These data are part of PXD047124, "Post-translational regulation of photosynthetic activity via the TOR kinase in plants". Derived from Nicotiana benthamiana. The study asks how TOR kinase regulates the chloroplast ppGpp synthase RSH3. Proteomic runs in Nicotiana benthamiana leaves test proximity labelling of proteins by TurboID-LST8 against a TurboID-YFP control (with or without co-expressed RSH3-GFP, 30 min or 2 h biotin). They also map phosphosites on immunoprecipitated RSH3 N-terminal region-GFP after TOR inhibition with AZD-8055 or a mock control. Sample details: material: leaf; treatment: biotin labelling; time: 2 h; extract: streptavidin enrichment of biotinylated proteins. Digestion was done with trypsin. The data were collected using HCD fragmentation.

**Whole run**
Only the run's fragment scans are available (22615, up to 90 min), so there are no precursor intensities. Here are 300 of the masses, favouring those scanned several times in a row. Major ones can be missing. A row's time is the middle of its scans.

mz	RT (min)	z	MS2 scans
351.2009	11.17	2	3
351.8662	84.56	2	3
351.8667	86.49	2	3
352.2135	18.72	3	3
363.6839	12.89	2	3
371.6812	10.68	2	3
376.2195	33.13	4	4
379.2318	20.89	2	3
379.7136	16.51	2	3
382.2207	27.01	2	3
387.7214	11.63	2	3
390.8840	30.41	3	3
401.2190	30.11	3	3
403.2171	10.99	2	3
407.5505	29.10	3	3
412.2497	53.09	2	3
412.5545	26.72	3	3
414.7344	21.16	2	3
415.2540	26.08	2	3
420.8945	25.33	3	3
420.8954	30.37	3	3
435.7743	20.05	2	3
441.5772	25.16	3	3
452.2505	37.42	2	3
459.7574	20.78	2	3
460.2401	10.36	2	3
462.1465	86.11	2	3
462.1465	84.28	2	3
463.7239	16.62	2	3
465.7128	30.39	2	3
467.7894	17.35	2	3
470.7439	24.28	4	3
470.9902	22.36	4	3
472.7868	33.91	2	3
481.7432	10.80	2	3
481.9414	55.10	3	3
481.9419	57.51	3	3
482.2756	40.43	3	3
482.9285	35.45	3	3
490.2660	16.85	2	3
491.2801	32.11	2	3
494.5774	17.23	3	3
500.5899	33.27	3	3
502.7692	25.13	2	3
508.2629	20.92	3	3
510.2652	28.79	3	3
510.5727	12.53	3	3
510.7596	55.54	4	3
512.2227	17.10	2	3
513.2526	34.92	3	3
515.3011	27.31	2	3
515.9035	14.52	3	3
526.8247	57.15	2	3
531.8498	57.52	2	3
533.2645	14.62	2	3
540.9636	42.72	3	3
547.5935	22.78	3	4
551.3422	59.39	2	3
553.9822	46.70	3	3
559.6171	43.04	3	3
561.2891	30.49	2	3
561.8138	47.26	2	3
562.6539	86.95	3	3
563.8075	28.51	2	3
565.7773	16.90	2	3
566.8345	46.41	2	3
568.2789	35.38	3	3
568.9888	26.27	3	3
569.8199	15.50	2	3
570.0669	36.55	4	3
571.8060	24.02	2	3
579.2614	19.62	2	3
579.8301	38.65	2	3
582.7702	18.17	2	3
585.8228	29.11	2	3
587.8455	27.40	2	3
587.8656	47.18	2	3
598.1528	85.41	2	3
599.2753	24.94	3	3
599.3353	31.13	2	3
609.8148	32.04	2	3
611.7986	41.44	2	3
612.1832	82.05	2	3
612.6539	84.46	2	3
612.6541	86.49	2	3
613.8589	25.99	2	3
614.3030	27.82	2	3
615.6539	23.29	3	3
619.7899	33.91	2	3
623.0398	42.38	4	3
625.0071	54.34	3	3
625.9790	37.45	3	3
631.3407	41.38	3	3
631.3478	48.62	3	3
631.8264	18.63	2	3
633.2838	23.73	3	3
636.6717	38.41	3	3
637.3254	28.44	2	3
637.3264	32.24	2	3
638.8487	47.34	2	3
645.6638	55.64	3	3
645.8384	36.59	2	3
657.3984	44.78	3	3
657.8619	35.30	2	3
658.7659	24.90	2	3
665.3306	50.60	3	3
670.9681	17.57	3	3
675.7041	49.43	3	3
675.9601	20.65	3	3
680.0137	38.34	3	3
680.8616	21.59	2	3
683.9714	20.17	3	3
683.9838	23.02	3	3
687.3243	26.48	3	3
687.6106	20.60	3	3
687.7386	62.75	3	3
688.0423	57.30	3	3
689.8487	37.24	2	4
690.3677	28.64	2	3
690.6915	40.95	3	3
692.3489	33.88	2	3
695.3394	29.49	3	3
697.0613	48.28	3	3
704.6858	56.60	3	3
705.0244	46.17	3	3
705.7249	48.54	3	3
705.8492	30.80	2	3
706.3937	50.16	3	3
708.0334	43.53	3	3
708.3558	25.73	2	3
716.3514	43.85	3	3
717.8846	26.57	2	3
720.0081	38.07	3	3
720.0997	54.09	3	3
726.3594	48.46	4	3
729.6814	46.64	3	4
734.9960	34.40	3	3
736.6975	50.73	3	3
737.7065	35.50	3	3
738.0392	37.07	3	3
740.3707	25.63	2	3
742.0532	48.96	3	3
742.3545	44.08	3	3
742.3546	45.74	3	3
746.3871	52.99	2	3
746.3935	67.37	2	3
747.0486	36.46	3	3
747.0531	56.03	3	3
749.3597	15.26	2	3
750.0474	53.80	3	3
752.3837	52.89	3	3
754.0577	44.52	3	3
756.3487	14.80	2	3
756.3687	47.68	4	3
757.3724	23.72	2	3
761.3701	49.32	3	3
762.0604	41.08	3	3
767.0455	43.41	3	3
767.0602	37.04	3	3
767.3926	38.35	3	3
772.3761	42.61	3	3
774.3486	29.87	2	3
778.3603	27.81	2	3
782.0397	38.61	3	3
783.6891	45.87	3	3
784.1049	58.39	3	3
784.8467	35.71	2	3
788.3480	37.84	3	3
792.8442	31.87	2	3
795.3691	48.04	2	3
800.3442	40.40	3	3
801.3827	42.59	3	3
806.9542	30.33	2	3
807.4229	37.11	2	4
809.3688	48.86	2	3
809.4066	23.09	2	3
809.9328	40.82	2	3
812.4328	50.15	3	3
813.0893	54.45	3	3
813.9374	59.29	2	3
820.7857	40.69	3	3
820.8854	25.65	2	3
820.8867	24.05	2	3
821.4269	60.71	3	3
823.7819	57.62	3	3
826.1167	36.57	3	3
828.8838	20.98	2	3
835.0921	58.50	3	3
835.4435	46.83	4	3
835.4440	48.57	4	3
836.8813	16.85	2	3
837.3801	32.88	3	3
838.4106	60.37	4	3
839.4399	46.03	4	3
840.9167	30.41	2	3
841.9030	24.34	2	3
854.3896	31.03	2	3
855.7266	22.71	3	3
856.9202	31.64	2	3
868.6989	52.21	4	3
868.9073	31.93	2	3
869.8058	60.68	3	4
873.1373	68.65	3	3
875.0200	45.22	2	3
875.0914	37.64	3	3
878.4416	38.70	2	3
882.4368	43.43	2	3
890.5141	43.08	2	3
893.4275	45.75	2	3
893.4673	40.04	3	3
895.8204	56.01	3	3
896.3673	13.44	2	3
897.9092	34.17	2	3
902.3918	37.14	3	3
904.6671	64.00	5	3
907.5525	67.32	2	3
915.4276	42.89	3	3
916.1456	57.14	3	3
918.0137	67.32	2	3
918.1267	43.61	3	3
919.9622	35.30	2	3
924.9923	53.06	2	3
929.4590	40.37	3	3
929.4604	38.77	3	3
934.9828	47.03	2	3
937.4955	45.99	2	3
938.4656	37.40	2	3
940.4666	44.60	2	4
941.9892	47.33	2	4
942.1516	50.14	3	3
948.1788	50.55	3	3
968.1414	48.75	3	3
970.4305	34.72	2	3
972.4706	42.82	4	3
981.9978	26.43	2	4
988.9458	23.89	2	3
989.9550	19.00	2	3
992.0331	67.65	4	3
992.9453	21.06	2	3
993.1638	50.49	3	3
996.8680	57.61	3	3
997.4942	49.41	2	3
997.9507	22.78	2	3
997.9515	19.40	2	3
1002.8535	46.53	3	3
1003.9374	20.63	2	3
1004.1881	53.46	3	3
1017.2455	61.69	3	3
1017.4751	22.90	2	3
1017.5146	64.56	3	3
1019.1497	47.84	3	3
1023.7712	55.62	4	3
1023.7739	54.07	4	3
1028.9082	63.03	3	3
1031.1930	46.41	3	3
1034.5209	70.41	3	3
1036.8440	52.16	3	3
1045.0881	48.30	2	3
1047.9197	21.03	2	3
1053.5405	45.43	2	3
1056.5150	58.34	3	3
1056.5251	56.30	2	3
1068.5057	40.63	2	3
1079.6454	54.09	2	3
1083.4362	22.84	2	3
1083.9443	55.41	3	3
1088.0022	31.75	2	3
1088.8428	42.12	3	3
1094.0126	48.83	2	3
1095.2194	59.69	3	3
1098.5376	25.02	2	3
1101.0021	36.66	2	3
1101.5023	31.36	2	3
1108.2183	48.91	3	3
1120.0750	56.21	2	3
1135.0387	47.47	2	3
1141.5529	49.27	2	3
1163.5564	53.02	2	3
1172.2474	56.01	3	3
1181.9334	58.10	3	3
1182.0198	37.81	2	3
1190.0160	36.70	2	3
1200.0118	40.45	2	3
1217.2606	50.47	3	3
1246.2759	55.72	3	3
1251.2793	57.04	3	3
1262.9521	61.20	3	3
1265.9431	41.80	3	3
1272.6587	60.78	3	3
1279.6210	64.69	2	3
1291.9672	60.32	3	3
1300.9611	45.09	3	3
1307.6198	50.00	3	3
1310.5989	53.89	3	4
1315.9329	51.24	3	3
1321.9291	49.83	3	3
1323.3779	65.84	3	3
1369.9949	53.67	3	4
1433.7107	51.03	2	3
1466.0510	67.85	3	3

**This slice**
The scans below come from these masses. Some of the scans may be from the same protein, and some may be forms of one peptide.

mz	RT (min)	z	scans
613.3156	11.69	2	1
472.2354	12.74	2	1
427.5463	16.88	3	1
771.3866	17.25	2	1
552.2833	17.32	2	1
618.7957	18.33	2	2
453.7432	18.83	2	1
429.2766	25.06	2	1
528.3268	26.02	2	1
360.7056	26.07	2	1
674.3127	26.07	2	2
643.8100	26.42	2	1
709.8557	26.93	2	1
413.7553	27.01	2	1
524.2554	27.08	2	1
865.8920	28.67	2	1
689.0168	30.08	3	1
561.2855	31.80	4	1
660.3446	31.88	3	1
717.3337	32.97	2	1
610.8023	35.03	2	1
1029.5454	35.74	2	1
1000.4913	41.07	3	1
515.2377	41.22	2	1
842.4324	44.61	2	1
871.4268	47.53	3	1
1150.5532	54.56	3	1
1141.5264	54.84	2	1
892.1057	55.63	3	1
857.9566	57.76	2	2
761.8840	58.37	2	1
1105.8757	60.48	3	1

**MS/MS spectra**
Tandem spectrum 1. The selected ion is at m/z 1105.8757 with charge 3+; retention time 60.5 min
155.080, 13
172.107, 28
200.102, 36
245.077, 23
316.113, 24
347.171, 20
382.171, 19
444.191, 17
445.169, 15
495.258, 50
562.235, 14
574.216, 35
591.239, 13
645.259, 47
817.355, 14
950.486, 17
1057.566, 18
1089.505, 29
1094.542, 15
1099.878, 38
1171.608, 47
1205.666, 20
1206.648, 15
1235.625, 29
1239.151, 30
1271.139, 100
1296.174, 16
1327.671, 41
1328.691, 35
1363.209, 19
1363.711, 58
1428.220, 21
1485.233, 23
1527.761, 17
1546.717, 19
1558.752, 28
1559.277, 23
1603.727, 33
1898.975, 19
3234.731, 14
Interpretation: no confident match

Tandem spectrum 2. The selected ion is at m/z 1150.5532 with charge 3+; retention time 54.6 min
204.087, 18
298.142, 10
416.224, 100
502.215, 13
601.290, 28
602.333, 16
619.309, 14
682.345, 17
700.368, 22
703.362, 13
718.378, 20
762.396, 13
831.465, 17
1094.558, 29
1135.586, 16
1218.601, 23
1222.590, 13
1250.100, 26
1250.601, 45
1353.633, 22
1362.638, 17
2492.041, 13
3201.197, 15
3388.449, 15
Interpretation: ASDVEVFLSPPASTLDGFM(+15.99)LGDSPFFTSVPSGR picked at isotope +3 (moderate)
What each peak is:
y4	416.224
b5	502.215
b6	601.290
y6	602.333
y7	703.362
y10	1094.558
y24(2+)	1250.100
y24(2+)+i	1250.601
y13	1353.633

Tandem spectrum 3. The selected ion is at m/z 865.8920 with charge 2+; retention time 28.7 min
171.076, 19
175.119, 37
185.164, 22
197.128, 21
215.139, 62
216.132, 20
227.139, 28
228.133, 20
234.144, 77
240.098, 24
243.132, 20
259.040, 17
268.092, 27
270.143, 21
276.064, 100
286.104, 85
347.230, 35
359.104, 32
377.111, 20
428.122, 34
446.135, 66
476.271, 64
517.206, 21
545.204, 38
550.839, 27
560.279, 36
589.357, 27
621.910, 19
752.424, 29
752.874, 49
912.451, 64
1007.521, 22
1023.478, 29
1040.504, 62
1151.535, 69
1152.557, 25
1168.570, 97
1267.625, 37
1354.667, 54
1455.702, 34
Interpretation: DC(+57.02)TSVQQC(+57.02)YIELSK (very strong)
What each peak is:
internal IE-CO	215.139
y2-H2O	216.132
internal VQ	228.133
y2	234.144
internal IE	243.132
b2	276.064
y3	347.230
b3-H2O	359.104
b3	377.111
b4-H2O	446.135
y4	476.271
b5-H2O	545.204
y5	589.357
y6	752.424
y7	912.451
y8-NH3	1023.478
y8	1040.504
y9-NH3	1151.535
y9	1168.570
y10	1267.625
y11	1354.667
y12	1455.702

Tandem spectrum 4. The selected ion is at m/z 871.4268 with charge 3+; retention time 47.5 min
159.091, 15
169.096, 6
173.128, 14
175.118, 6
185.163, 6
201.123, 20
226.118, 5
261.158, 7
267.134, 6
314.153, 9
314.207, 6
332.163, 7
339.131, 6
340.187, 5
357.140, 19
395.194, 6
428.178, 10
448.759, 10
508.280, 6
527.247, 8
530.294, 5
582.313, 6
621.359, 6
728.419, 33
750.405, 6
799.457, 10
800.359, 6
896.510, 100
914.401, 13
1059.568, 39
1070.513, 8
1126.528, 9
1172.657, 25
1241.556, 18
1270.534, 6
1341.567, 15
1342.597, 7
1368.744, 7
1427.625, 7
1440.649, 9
Interpretation: MSLASFYNPGSDAVIYPAPELLEK (weak); alternatively MSIASFYNPGSDAVIYPAPELLEK (very weak)
What each peak is (best match):
internal PA	169.096
internal SL-CO	173.128
internal SL	201.123
b3-H2O	314.153
b3	332.163
internal PEL	340.187
internal PGSD	357.140
internal PAPE	395.194
internal PGSDA	428.178
y8(2+)	448.759
internal PAPEL	508.280
internal PGSDAV	527.247
y9(2+)	530.294
internal PELLE	582.313
internal PAPELL	621.359
y6	728.419
y7	799.457
b7	800.359
y8	896.510
b8	914.401
y9	1059.568
y10	1172.657
b12	1270.534
b13	1341.567
b14	1440.649

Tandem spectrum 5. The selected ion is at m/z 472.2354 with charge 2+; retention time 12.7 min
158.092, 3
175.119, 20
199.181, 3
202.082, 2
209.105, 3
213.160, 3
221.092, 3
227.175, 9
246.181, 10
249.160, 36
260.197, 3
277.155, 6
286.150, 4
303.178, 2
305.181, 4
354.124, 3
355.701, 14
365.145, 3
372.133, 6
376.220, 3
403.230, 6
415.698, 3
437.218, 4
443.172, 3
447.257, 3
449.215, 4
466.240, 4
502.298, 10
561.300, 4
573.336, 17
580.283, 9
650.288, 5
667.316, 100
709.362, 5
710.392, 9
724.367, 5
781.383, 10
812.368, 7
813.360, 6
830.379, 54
Interpretation: IYSNYQR (very strong)
What each peak is:
y1-NH3	158.092
y1	175.119
internal SN	202.082
a2	249.160
b2	277.155
y2-NH3	286.150
y2	303.178
internal YSN	365.145
y3-NH3	449.215
y3	466.240
y4	580.283
y5-NH3	650.288
y5	667.316
y6-H2O	812.368
y6-NH3	813.360
y6	830.379

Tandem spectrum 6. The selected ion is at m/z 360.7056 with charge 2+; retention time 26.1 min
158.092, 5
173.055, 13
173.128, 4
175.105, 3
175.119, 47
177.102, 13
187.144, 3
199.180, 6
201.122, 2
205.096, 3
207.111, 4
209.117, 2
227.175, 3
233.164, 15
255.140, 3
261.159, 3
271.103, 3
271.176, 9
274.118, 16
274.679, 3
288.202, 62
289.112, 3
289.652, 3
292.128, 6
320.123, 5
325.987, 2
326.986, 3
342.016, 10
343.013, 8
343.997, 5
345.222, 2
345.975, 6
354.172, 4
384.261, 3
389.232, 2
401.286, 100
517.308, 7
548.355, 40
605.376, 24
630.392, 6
Interpretation: unidentified

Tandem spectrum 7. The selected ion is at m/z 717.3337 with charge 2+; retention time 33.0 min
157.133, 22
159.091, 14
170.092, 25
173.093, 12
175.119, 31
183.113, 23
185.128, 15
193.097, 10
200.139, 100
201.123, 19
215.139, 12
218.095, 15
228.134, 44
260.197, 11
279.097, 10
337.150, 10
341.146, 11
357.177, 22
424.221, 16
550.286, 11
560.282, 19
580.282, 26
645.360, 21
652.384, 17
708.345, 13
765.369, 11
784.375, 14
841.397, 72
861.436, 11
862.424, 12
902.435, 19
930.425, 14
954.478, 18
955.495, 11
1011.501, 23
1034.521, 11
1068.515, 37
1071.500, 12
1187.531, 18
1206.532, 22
Interpretation: NIEFYDIDNKY (strong)
What each peak is:
a2	200.139
b2	228.134
b3	357.177
y3	424.221
y7	930.425
y9	1206.532

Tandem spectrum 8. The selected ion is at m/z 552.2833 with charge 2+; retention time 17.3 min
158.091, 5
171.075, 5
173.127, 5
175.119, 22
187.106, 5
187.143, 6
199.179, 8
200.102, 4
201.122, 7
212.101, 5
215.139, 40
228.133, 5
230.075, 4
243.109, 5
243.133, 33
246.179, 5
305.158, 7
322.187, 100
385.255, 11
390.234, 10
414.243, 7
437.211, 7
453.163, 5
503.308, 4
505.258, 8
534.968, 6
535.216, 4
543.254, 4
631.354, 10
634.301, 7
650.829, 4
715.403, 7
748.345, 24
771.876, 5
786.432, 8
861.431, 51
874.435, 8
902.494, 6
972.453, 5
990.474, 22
Interpretation: IELNEDGSVK (very strong)
What each peak is:
internal SV	187.106
a2	215.139
internal LN	228.133
b2	243.133
y2	246.179
y4	390.234
y5	505.258
y6	634.301
y7	748.345
y8	861.431
y9-H2O	972.453
y9	990.474

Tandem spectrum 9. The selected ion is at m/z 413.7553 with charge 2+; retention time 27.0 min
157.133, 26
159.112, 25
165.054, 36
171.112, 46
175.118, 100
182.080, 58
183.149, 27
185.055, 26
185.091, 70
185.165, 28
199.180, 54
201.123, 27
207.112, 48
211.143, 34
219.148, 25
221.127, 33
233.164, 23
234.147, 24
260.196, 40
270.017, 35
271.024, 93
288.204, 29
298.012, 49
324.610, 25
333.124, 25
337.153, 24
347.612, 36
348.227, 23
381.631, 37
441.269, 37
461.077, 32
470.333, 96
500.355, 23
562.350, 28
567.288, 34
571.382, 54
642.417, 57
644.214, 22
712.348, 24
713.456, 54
Interpretation: (+42.01)-AAATPLLK (very strong)
What each peak is:
b2	185.091
y2	260.196
y7-H2O(2+)	348.227
y4	470.333
y5	571.382
y6	642.417
y7	713.456

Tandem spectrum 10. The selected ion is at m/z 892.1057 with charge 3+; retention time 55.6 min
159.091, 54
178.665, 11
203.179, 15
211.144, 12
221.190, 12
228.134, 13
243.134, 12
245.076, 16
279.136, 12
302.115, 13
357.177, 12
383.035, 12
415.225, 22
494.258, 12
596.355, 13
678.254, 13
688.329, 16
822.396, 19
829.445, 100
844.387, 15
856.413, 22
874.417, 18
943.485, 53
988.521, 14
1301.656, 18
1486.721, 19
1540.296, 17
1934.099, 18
Interpretation: LGDAMVTWIEAWDELNPTGENLAK picked at isotope +1 (strong); alternatively LAEAMATWIEAWDELNPTGENLAK picked at isotope +1 (very weak)
What each peak is (best match):
immonium W	159.091
internal LN	228.134
internal IE	243.134
internal DE	245.076
internal WD	302.115
b4	357.177
y8(2+)	415.225
b7	688.329
y8	829.445
b8	874.417
y9	943.485
y13	1486.721

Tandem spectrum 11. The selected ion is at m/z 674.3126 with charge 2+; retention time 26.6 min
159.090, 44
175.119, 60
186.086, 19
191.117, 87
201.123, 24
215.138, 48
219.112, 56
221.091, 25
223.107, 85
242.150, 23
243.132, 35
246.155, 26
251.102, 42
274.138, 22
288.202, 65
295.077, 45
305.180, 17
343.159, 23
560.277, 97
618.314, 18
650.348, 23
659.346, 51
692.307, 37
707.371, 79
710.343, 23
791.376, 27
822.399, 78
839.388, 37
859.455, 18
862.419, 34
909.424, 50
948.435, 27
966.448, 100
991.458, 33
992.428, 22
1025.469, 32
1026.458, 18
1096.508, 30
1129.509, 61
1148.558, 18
Interpretation: AFYGSN(+0.98)GPTFGTK (very strong)
What each peak is:
a2	191.117
b2	219.112
y3	305.180
y6	650.348
y7	707.371
y8	822.399
y9	909.424
y10-H2O	948.435
y10	966.448
y11	1129.509

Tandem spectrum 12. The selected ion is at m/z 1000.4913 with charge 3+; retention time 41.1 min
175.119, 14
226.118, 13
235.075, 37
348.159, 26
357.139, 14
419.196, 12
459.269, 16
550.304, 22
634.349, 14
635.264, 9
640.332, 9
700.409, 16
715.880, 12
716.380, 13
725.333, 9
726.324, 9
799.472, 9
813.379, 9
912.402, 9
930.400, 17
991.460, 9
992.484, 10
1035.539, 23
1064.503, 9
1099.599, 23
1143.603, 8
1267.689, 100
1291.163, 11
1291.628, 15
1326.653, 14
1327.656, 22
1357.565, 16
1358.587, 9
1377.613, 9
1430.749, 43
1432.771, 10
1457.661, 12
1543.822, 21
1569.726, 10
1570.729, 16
Interpretation: M(+15.99)SIASFYNPGSDAVIYPAPELLEKENK (weak); alternatively M(+15.99)SLASFYNPGSDAVIYPAPELLEKENK (weak)
What each peak is (best match):
b2	235.075
b3	348.159
internal PGSD	357.139
b4	419.196
y9(2+)	550.304
y11(2+)	634.349
y12(2+)	715.880
y12(2+)+i	716.380
b8	930.400
y19(2+)	1035.539
y9	1099.599
y11	1267.689
y24(2+)	1326.653
b13	1357.565
y12	1430.749
y13	1543.822
b15	1569.726
b15+i	1570.729

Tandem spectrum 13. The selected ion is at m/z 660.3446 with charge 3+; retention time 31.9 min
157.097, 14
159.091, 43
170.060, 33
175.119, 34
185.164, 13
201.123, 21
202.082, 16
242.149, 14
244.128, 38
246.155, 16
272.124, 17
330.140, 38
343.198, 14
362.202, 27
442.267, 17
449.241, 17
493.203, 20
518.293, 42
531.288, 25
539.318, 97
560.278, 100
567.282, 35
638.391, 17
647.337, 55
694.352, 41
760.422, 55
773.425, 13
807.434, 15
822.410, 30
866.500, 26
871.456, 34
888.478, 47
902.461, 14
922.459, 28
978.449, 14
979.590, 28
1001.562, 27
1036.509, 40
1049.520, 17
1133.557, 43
Interpretation: SNQYPSTSLIQIEGVNTK (strong)
What each peak is:
b2	202.082
b3	330.140
y3	362.202
internal SLIQ	442.267
b4	493.203
y5	518.293
y6	647.337
y7	760.422
y8-NH3	871.456
y8	888.478
b9	978.449
y9	1001.562
Probable second peptide in the scan: WPNDLYLQDR [z=2] - y1 175.119, y4 531.288, y5 694.352, y6 807.434, y7 922.459, y8 1036.509, y9 1133.557

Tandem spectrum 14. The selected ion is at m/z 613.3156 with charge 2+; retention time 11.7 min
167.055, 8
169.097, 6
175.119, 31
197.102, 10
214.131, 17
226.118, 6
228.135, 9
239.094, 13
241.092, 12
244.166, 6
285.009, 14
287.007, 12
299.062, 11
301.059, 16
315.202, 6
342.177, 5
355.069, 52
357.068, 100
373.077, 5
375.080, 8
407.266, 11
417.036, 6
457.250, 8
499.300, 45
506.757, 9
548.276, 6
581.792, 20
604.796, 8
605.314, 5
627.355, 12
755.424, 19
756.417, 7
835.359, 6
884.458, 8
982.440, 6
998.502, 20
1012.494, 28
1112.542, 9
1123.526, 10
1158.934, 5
Interpretation: INNEQQPQVR (very strong)
What each peak is:
y1	175.119
b2	228.135
b3	342.177
y4	499.300
y5	627.355
y6	755.424
y7	884.458
y8	998.502
y9	1112.542

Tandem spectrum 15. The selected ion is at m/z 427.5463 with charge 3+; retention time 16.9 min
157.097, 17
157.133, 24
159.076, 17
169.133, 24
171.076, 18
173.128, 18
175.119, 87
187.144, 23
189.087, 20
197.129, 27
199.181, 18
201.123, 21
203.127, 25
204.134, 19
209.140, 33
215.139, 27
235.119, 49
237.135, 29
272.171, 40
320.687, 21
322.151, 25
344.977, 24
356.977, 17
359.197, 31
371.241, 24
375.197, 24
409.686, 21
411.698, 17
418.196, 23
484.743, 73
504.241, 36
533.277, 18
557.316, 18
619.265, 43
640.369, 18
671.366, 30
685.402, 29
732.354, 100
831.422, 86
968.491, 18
Interpretation: GASPHVLDEAER (very strong)
What each peak is:
y1	175.119
internal SPH	322.151
y3	375.197
y8(2+)	484.743
y4	504.241
y9(2+)	533.277
y5	619.265
y6	732.354
y7	831.422
y8	968.491

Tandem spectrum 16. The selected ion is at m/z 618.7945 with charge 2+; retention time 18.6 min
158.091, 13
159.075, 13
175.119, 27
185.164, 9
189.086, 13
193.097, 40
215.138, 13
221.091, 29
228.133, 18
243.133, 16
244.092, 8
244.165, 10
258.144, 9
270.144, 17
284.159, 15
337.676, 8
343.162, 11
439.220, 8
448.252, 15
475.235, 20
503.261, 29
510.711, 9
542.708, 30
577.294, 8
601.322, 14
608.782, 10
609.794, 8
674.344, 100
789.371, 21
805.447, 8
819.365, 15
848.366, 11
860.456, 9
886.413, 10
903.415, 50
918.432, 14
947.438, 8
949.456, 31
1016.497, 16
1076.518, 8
Interpretation: GYLNDPEATTR (very strong)
What each peak is:
y1-NH3	158.091
y1	175.119
a2	193.097
b2	221.091
internal LN	228.133
y6(2+)	337.676
internal LND	343.162
y4	448.252
y5	577.294
p-H2O(2+)	609.794
y6	674.344
y7	789.371
y8	903.415
y9	1016.497

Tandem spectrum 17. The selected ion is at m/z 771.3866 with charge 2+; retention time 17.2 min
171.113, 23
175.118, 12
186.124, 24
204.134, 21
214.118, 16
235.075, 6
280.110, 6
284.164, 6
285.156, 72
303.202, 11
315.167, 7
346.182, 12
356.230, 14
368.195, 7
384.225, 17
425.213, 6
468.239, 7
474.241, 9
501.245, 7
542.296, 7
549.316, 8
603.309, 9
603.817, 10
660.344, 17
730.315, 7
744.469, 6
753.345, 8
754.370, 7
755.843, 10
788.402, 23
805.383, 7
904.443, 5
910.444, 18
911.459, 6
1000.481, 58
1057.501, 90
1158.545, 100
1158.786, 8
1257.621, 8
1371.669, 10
Interpretation: AVNVTGPDGASVQGGGR (very strong)
What each peak is:
b2	171.113
y1	175.118
internal VN-CO	186.124
internal VN	214.118
b3	285.156
internal NVT	315.167
y4	346.182
a4	356.230
b4	384.225
b5-NH3	468.239
y5	474.241
b6	542.296
y7	660.344
b8	754.370
y9	788.402
y11	1000.481
y12	1057.501
y13	1158.545
y14	1257.621
y15	1371.669

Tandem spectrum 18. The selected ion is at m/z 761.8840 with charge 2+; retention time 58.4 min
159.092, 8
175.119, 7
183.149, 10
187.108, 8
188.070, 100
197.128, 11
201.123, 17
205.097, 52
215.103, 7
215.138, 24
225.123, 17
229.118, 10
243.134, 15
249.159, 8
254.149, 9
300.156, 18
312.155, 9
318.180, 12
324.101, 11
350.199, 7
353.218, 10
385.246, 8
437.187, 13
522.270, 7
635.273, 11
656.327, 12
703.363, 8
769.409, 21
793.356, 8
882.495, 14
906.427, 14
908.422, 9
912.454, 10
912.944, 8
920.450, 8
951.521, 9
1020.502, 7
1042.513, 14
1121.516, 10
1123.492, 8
Interpretation: LEGIGGEILC(+57.02)YIW (very strong)
What each peak is:
immonium W	159.092
y1	205.097
a2	215.138
b2-H2O	225.123
b2	243.134
b3	300.156
y2	318.180
internal LC(+57.02)Y	437.187
b7	656.327
b8	769.409
b9	882.495
b10	1042.513

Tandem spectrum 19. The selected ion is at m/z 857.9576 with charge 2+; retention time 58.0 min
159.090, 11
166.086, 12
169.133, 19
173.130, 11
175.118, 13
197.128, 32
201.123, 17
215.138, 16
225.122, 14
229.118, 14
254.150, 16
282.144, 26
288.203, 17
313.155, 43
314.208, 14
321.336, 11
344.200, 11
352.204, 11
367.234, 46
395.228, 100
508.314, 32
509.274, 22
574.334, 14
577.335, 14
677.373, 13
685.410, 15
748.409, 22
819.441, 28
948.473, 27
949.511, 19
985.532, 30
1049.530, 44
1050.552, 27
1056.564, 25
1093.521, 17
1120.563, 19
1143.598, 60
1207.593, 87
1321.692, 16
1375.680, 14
Interpretation: (-17.03)-QAVLLSATEAAEM(+15.99)ILR (very strong)
What each peak is:
internal LS-CO	173.130
y1	175.118
internal LS	201.123
a3	254.150
b3	282.144
y2	288.203
internal LLS	314.208
a4	367.234
b4	395.228
b5	508.314
b6-H2O	577.335
y5	677.373
y6	748.409
y7	819.441
y8	948.473
b10-H2O	949.511
y9-CH4SO	985.532
y9	1049.530
y10-CH4SO	1056.564
y10	1120.563
y11-CH4SO	1143.598
y11	1207.593

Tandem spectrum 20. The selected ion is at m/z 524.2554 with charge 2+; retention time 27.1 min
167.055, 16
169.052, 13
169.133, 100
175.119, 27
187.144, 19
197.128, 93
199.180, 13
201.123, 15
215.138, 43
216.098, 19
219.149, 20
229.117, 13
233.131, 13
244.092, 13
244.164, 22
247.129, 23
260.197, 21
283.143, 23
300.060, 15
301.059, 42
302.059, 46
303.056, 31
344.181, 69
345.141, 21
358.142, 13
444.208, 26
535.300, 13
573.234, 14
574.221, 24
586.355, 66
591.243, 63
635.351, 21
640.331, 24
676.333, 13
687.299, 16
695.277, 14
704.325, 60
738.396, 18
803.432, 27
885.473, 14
Interpretation: TNEVM(+15.99)IPVE (very strong)
What each peak is:
b2	216.098
y2-H2O	229.117
y2	247.129
y3	344.181
b3	345.141
b4	444.208
b5-H2O	573.234
b5-NH3	574.221
b5	591.243
b6-CH4SO	640.331
a6	676.333
b6-NH3	687.299
b6	704.325

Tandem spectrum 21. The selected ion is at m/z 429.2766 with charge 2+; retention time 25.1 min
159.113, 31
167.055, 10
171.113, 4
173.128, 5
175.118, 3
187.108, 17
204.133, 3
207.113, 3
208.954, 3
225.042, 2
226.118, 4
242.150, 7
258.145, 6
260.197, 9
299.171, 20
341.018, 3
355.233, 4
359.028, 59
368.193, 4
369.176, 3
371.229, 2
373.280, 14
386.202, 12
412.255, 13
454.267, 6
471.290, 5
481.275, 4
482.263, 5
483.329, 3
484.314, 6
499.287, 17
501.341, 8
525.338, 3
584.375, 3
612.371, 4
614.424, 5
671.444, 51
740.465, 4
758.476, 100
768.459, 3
Interpretation: VSGLQLLK (very strong)
What each peak is:
a2	159.113
internal GL	171.113
b2	187.108
b3-H2O	226.118
internal LQ	242.150
internal SGL	258.145
y2	260.197
internal GLQ	299.171
internal LQL	355.233
y7-NH3(2+)	371.229
y3	373.280
internal SGLQ	386.202
internal GLQL	412.255
y4-H2O	483.329
y4-NH3	484.314
y4	501.341
y5	614.424
y6	671.444
y7-H2O	740.465
y7	758.476

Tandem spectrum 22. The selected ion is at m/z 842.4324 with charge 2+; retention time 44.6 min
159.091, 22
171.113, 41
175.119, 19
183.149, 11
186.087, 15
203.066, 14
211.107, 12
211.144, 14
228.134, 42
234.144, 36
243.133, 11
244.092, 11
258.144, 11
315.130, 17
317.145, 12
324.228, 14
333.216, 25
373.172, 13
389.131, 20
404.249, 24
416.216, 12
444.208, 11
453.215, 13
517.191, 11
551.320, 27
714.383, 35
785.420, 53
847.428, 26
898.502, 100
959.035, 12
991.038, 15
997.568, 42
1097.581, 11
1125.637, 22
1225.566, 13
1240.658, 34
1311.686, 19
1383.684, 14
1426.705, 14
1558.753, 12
Interpretation: GLSDADQVLAYFAVSK (moderate)
What each peak is:
b2	171.113
internal SD	203.066
internal QV	228.134
y2	234.144
internal DQ	244.092
b3	258.144
internal ADQ	315.130
y3	333.216
b4	373.172
internal SDAD	389.131
y4	404.249
a5	416.216
b5	444.208
internal AYFA	453.215
y5	551.320
y6	714.383
y7	785.420
y8	898.502
y9	997.568
y10	1125.637
y11	1240.658
y12	1311.686
y13	1426.705

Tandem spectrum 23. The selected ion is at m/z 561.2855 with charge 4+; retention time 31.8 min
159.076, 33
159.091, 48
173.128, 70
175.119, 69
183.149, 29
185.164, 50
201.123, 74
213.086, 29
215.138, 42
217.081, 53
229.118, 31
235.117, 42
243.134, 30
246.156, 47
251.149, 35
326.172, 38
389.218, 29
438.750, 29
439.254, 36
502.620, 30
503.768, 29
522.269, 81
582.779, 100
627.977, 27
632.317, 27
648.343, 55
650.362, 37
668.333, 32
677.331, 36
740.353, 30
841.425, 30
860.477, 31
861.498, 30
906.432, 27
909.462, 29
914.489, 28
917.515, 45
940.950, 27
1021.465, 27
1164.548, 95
Interpretation: HLPVSNISEVPDLEDEYRK picked at isotope +2 (strong)
What each peak is:
b2	251.149
internal EVP	326.172
y9(2+)	582.779
y10(2+)	632.317
b6	648.343
y12(2+)	740.353
y9	1164.548

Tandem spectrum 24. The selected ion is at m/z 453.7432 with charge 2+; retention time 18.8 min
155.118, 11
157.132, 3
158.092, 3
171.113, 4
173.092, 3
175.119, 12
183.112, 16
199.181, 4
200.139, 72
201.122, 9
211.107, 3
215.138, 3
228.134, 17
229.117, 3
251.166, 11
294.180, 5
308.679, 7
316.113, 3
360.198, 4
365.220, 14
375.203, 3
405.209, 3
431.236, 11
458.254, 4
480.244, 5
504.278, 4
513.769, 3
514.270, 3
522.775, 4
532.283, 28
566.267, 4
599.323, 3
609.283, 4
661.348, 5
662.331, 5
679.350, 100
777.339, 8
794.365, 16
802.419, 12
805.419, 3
Interpretation: NIFTAQGR (strong); alternatively NLFTAQGR (very weak)
What each peak is (best match):
y1-NH3	158.092
internal TA	173.092
y1	175.119
a2	200.139
b2-NH3	211.107
b2	228.134
y3	360.198
b3	375.203
y4	431.236
y5-H2O	514.270
y5	532.283
y6-NH3	662.331
y6	679.350
Probable second peptide in the scan: INAEDAFK [z=2] - y2 294.180, y3 365.220, y4 480.244, y5 609.283, y7 794.365

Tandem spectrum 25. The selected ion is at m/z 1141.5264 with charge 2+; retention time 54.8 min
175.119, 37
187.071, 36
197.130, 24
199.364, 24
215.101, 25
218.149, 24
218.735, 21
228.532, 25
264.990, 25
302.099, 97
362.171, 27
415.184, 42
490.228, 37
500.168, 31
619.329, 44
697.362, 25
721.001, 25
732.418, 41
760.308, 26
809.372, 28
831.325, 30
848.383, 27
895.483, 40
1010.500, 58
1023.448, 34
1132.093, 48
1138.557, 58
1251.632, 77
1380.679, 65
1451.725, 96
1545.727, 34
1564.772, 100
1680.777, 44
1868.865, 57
Interpretation: DADISEEAAEIQDYIETLEK (very strong)
What each peak is:
b2	187.071
b3	302.099
b4	415.184
y5	619.329
y6	732.418
b7	760.308
b8	831.325
y7	895.483
y8	1010.500
y9	1138.557
y10	1251.632
y11	1380.679
y12	1451.725

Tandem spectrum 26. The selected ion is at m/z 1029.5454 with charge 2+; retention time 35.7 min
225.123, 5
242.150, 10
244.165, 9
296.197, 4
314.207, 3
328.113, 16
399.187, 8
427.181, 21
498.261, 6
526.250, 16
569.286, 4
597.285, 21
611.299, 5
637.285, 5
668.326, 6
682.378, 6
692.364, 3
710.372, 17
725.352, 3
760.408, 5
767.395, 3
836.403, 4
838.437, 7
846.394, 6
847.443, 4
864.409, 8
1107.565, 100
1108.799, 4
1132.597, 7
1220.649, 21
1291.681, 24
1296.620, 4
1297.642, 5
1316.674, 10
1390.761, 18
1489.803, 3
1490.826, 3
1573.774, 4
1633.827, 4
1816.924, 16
Interpretation: IQPDDVVALPYSSGTTGLPK (strong)
What each peak is:
b2-NH3	225.123
b2	242.150
y2	244.165
internal PDD	328.113
internal PDDV	427.181
internal PDDVV	526.250
internal PDDVVA	597.285
b6	668.326
y8	760.408
b7	767.395
b8	838.437
y9	847.443
y11	1107.565
y12	1220.649
y13	1291.681
y14	1390.761
y15	1489.803
y18	1816.924

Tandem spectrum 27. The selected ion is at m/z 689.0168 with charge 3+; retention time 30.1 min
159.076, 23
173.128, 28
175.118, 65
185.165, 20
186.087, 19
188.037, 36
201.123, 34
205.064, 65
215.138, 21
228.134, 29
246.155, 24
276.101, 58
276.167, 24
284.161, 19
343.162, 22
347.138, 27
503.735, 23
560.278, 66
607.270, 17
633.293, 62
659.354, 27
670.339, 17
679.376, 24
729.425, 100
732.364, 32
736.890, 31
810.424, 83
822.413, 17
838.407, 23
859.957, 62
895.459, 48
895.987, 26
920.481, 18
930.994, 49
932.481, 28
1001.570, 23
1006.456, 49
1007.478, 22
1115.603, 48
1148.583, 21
Interpretation: GM(+15.99)AAVFDEINSGKPVTSGLR (very strong)
What each peak is:
internal VT-CO	173.128
y1	175.118
internal VT	201.123
b2	205.064
internal IN	228.134
b3	276.101
b4	347.138
y13(2+)	679.376
y7	729.425
y14(2+)	736.890
y15(2+)	810.424
y16(2+)	859.957
y18(2+)	930.994
y10	1001.570

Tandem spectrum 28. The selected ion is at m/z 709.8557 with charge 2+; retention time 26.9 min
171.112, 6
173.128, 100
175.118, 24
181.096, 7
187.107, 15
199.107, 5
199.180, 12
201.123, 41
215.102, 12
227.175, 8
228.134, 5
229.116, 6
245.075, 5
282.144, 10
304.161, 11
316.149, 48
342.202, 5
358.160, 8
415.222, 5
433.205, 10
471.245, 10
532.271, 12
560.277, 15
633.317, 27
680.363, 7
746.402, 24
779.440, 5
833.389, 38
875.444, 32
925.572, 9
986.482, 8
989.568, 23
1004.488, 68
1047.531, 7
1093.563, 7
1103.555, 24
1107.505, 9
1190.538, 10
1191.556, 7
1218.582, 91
Interpretation: TVDVEELTVEER (very strong)
What each peak is:
a2	173.128
y1	175.118
internal VD-CO	187.107
b2	201.123
internal VD	215.102
internal VE	229.116
y2	304.161
b3	316.149
internal VEE	358.160
y3	433.205
internal VEEL	471.245
y4	532.271
y5	633.317
y6	746.402
y7	875.444
y8-H2O	986.482
y8	1004.488
y9	1103.555
y10	1218.582

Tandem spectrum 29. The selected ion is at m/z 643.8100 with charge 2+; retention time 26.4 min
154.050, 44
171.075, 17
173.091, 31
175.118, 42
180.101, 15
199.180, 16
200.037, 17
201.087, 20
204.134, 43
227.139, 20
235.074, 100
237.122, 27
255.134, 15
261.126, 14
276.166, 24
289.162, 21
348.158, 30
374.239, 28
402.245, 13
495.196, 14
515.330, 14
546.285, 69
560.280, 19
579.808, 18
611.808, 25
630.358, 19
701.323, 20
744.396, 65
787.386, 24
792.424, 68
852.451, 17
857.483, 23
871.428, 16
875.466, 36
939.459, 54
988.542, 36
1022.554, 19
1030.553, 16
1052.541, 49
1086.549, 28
Interpretation: SM(+15.99)IM(+15.99)FVGDGIGK (very strong)
What each peak is:
b2-CH4SO	171.075
y2	204.134
b2	235.074
b3	348.158
y4	374.239
b4	495.196
y6	546.285
p-CH4SO(2+)	611.808
y8	792.424
y9-CH4SO	875.466
y9	939.459
y10-CH4SO	988.542
y10	1052.541

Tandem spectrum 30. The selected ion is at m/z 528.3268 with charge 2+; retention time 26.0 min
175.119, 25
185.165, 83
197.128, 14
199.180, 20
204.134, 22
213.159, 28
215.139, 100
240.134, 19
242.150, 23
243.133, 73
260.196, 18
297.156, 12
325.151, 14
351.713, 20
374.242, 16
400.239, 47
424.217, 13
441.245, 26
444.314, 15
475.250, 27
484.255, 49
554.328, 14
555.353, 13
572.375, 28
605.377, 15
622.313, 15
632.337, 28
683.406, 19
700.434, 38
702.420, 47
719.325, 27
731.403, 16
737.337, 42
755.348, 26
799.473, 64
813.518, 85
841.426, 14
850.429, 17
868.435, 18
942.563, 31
Interpretation: LELQQAIIK (very strong)
What each peak is:
a2	215.139
b2	243.133
y2	260.196
internal LQQA	441.245
y4	444.314
y5-NH3	555.353
y5	572.375
y6-NH3	683.406
y6	700.434
y7	813.518
y8	942.563

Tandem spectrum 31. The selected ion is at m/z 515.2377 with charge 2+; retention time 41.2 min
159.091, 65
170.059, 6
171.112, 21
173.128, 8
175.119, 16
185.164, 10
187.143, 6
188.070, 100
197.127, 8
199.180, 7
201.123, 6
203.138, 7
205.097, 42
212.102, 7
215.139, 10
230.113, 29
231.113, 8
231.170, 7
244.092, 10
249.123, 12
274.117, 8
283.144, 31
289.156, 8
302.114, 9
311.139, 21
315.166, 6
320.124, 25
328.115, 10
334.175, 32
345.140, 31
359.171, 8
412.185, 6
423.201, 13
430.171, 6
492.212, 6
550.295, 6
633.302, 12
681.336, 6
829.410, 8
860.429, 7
Interpretation: no confident match

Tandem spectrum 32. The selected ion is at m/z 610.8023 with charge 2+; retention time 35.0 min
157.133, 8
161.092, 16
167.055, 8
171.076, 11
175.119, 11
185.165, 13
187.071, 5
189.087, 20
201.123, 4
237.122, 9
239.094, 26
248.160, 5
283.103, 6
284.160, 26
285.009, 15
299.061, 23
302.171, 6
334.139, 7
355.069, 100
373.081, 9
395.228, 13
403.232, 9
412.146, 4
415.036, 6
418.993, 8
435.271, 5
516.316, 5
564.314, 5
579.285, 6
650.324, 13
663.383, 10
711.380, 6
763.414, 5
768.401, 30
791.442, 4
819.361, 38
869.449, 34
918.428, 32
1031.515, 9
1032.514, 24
Interpretation: STYTGFELFR (very strong)
What each peak is:
a2	161.092
b2-H2O	171.076
y1	175.119
b2	189.087
b3-H2O	334.139
y3	435.271
y4	564.314
y5	711.380
y6	768.401
y7	869.449
y8	1032.514

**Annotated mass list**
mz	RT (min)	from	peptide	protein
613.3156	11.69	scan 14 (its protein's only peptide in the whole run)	INNEQQPQVR	Uncharacterized protein LOC104218873 isoform X1 (A0A1U7VI49) (rests on one peptide)
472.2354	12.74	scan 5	IYSNYQR	rps8
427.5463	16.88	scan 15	GASPHVLDEAER	T-complex protein 1 subunit beta (A0A1U7VB79)
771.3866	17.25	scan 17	AVNVTGPDGASVQGGGR	a variant or close relative of GRP-2
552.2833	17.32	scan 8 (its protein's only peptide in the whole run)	IELNEDGSVK	Phytoene dehydrogenase (A0A1U7YXC5) (rests on one peptide)
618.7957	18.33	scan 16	GYLNDPEATTR	4CL1
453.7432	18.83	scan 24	NIFTAQGR	Pectinesterase (A0A1S3Z2T8)
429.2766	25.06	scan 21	VSGLQLLK	NbACO2a
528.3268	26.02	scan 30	LELQQAIIK	Epidermal growth factor receptor substrate 15-like 1 (A0A1U7YCY5)
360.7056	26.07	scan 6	unknown	-
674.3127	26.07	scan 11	AFYGSN(+0.98)GPTFGTK	NbACO2a
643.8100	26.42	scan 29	SM(+15.99)IM(+15.99)FVGDGIGK	Pectinesterase (A0A1S3Z2T8)
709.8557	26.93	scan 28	TVDVEELTVEER	14-3-3-like protein E (O49997)
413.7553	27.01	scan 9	(+42.01)-AAATPLLK	a variant or close relative of UDP-arabinopyranose mutase (A0A1S4CVB2)
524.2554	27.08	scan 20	TNEVM(+15.99)IPVE	Heme-binding-like protein At3g10130, chloroplastic (A0A1U7Y6B4)
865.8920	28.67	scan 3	DC(+57.02)TSVQQC(+57.02)YIELSK	a variant or close relative of UDP-arabinopyranose mutase (A0A1S4CVB2)
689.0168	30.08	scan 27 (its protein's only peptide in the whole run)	GM(+15.99)AAVFDEINSGKPVTSGLR	Adenylyl cyclase-associated protein (A0A1U7Z1Z6) (rests on one peptide)
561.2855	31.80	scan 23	HLPVSNISEVPDLEDEYRK picked at isotope +2	NbACO2a
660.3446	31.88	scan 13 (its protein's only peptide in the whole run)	SNQYPSTSLIQIEGVNTK	60S ribosomal protein L35a-3-like (A0A1U7VEQ7) (rests on one peptide)
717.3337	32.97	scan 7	NIEFYDIDNKY	CpSecY (A0A1U7WJY7)
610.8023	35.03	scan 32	STYTGFELFR	Eukaryotic translation initiation factor 3 subunit B (A0A1U7YCY4)
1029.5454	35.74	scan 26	IQPDDVVALPYSSGTTGLPK	4CL1 (or a close relative)
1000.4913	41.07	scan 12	M(+15.99)SIASFYNPGSDAVIYPAPELLEKENK (I or L uncertain)	NbACO2a
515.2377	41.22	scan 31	unknown	-
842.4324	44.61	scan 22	GLSDADQVLAYFAVSK (uncertain)	-
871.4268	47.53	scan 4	MSLASFYNPGSDAVIYPAPELLEK (I or L uncertain)	NbACO2a
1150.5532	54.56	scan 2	ASDVEVFLSPPASTLDGFM(+15.99)LGDSPFFTSVPSGR picked at isotope +3 (uncertain)	Dynamin-like protein ARC5 isoform X1 (A0A1U7YPQ9), if the peptide is right
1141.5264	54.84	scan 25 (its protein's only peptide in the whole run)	DADISEEAAEIQDYIETLEK	Sugar transporter ERD6-like 7 (A0A1U7WT58) (rests on one peptide)
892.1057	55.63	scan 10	LGDAMVTWIEAWDELNPTGENLAK picked at isotope +1	a variant or close relative of UDP-arabinopyranose mutase (A0A1S4CVB2)
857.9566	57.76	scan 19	(-17.03)-QAVLLSATEAAEM(+15.99)ILR	T-complex protein 1 subunit beta (A0A1U7VB79)
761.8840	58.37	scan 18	LEGIGGEILC(+57.02)YIW	rps8
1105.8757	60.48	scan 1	unknown	-

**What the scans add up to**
- Scans 3, 9 and 10: 3 peptides of UDP-arabinopyranose mutase (LOC107823086, A0A1S4CVB2, Nicotiana tabacum) or of its close relatives.
- Scans 4, 11, 12, 21 and 23: 5 peptides of aminocyclopropanecarboxylate oxidase (NbACO2a, A0A0F7QZM4, Nicotiana benthamiana). These scans cover residues 94-112, 146-158, 192-199 and 245-271 of its 316 residues.
- Scans 5 and 18: 2 peptides of Small ribosomal subunit protein uS8c (rps8, Q3C1M0, Nicotiana sylvestris). These scans cover residues 89-95 and 122-134 of its 134 residues.
- Scans 15 and 19: 2 peptides of T-complex protein 1 subunit beta (LOC104215505, A0A1U7VB79, Nicotiana sylvestris). These scans cover residues 372-383 and 496-511 of its 526 residues.
- Scans 16 and 26: 2 peptides of 4-coumarate--CoA ligase 1 (4CL1, O24145, Nicotiana tabacum). These scans cover residues 183-202 and 403-413 of its 547 residues. 1 of the peptides could also come from a close relative.
- Scans 24 and 29: 2 peptides of Pectinesterase (LOC107782372, A0A1S3Z2T8, Nicotiana tabacum). These scans cover residues 295-306 and 421-428 of its 563 residues.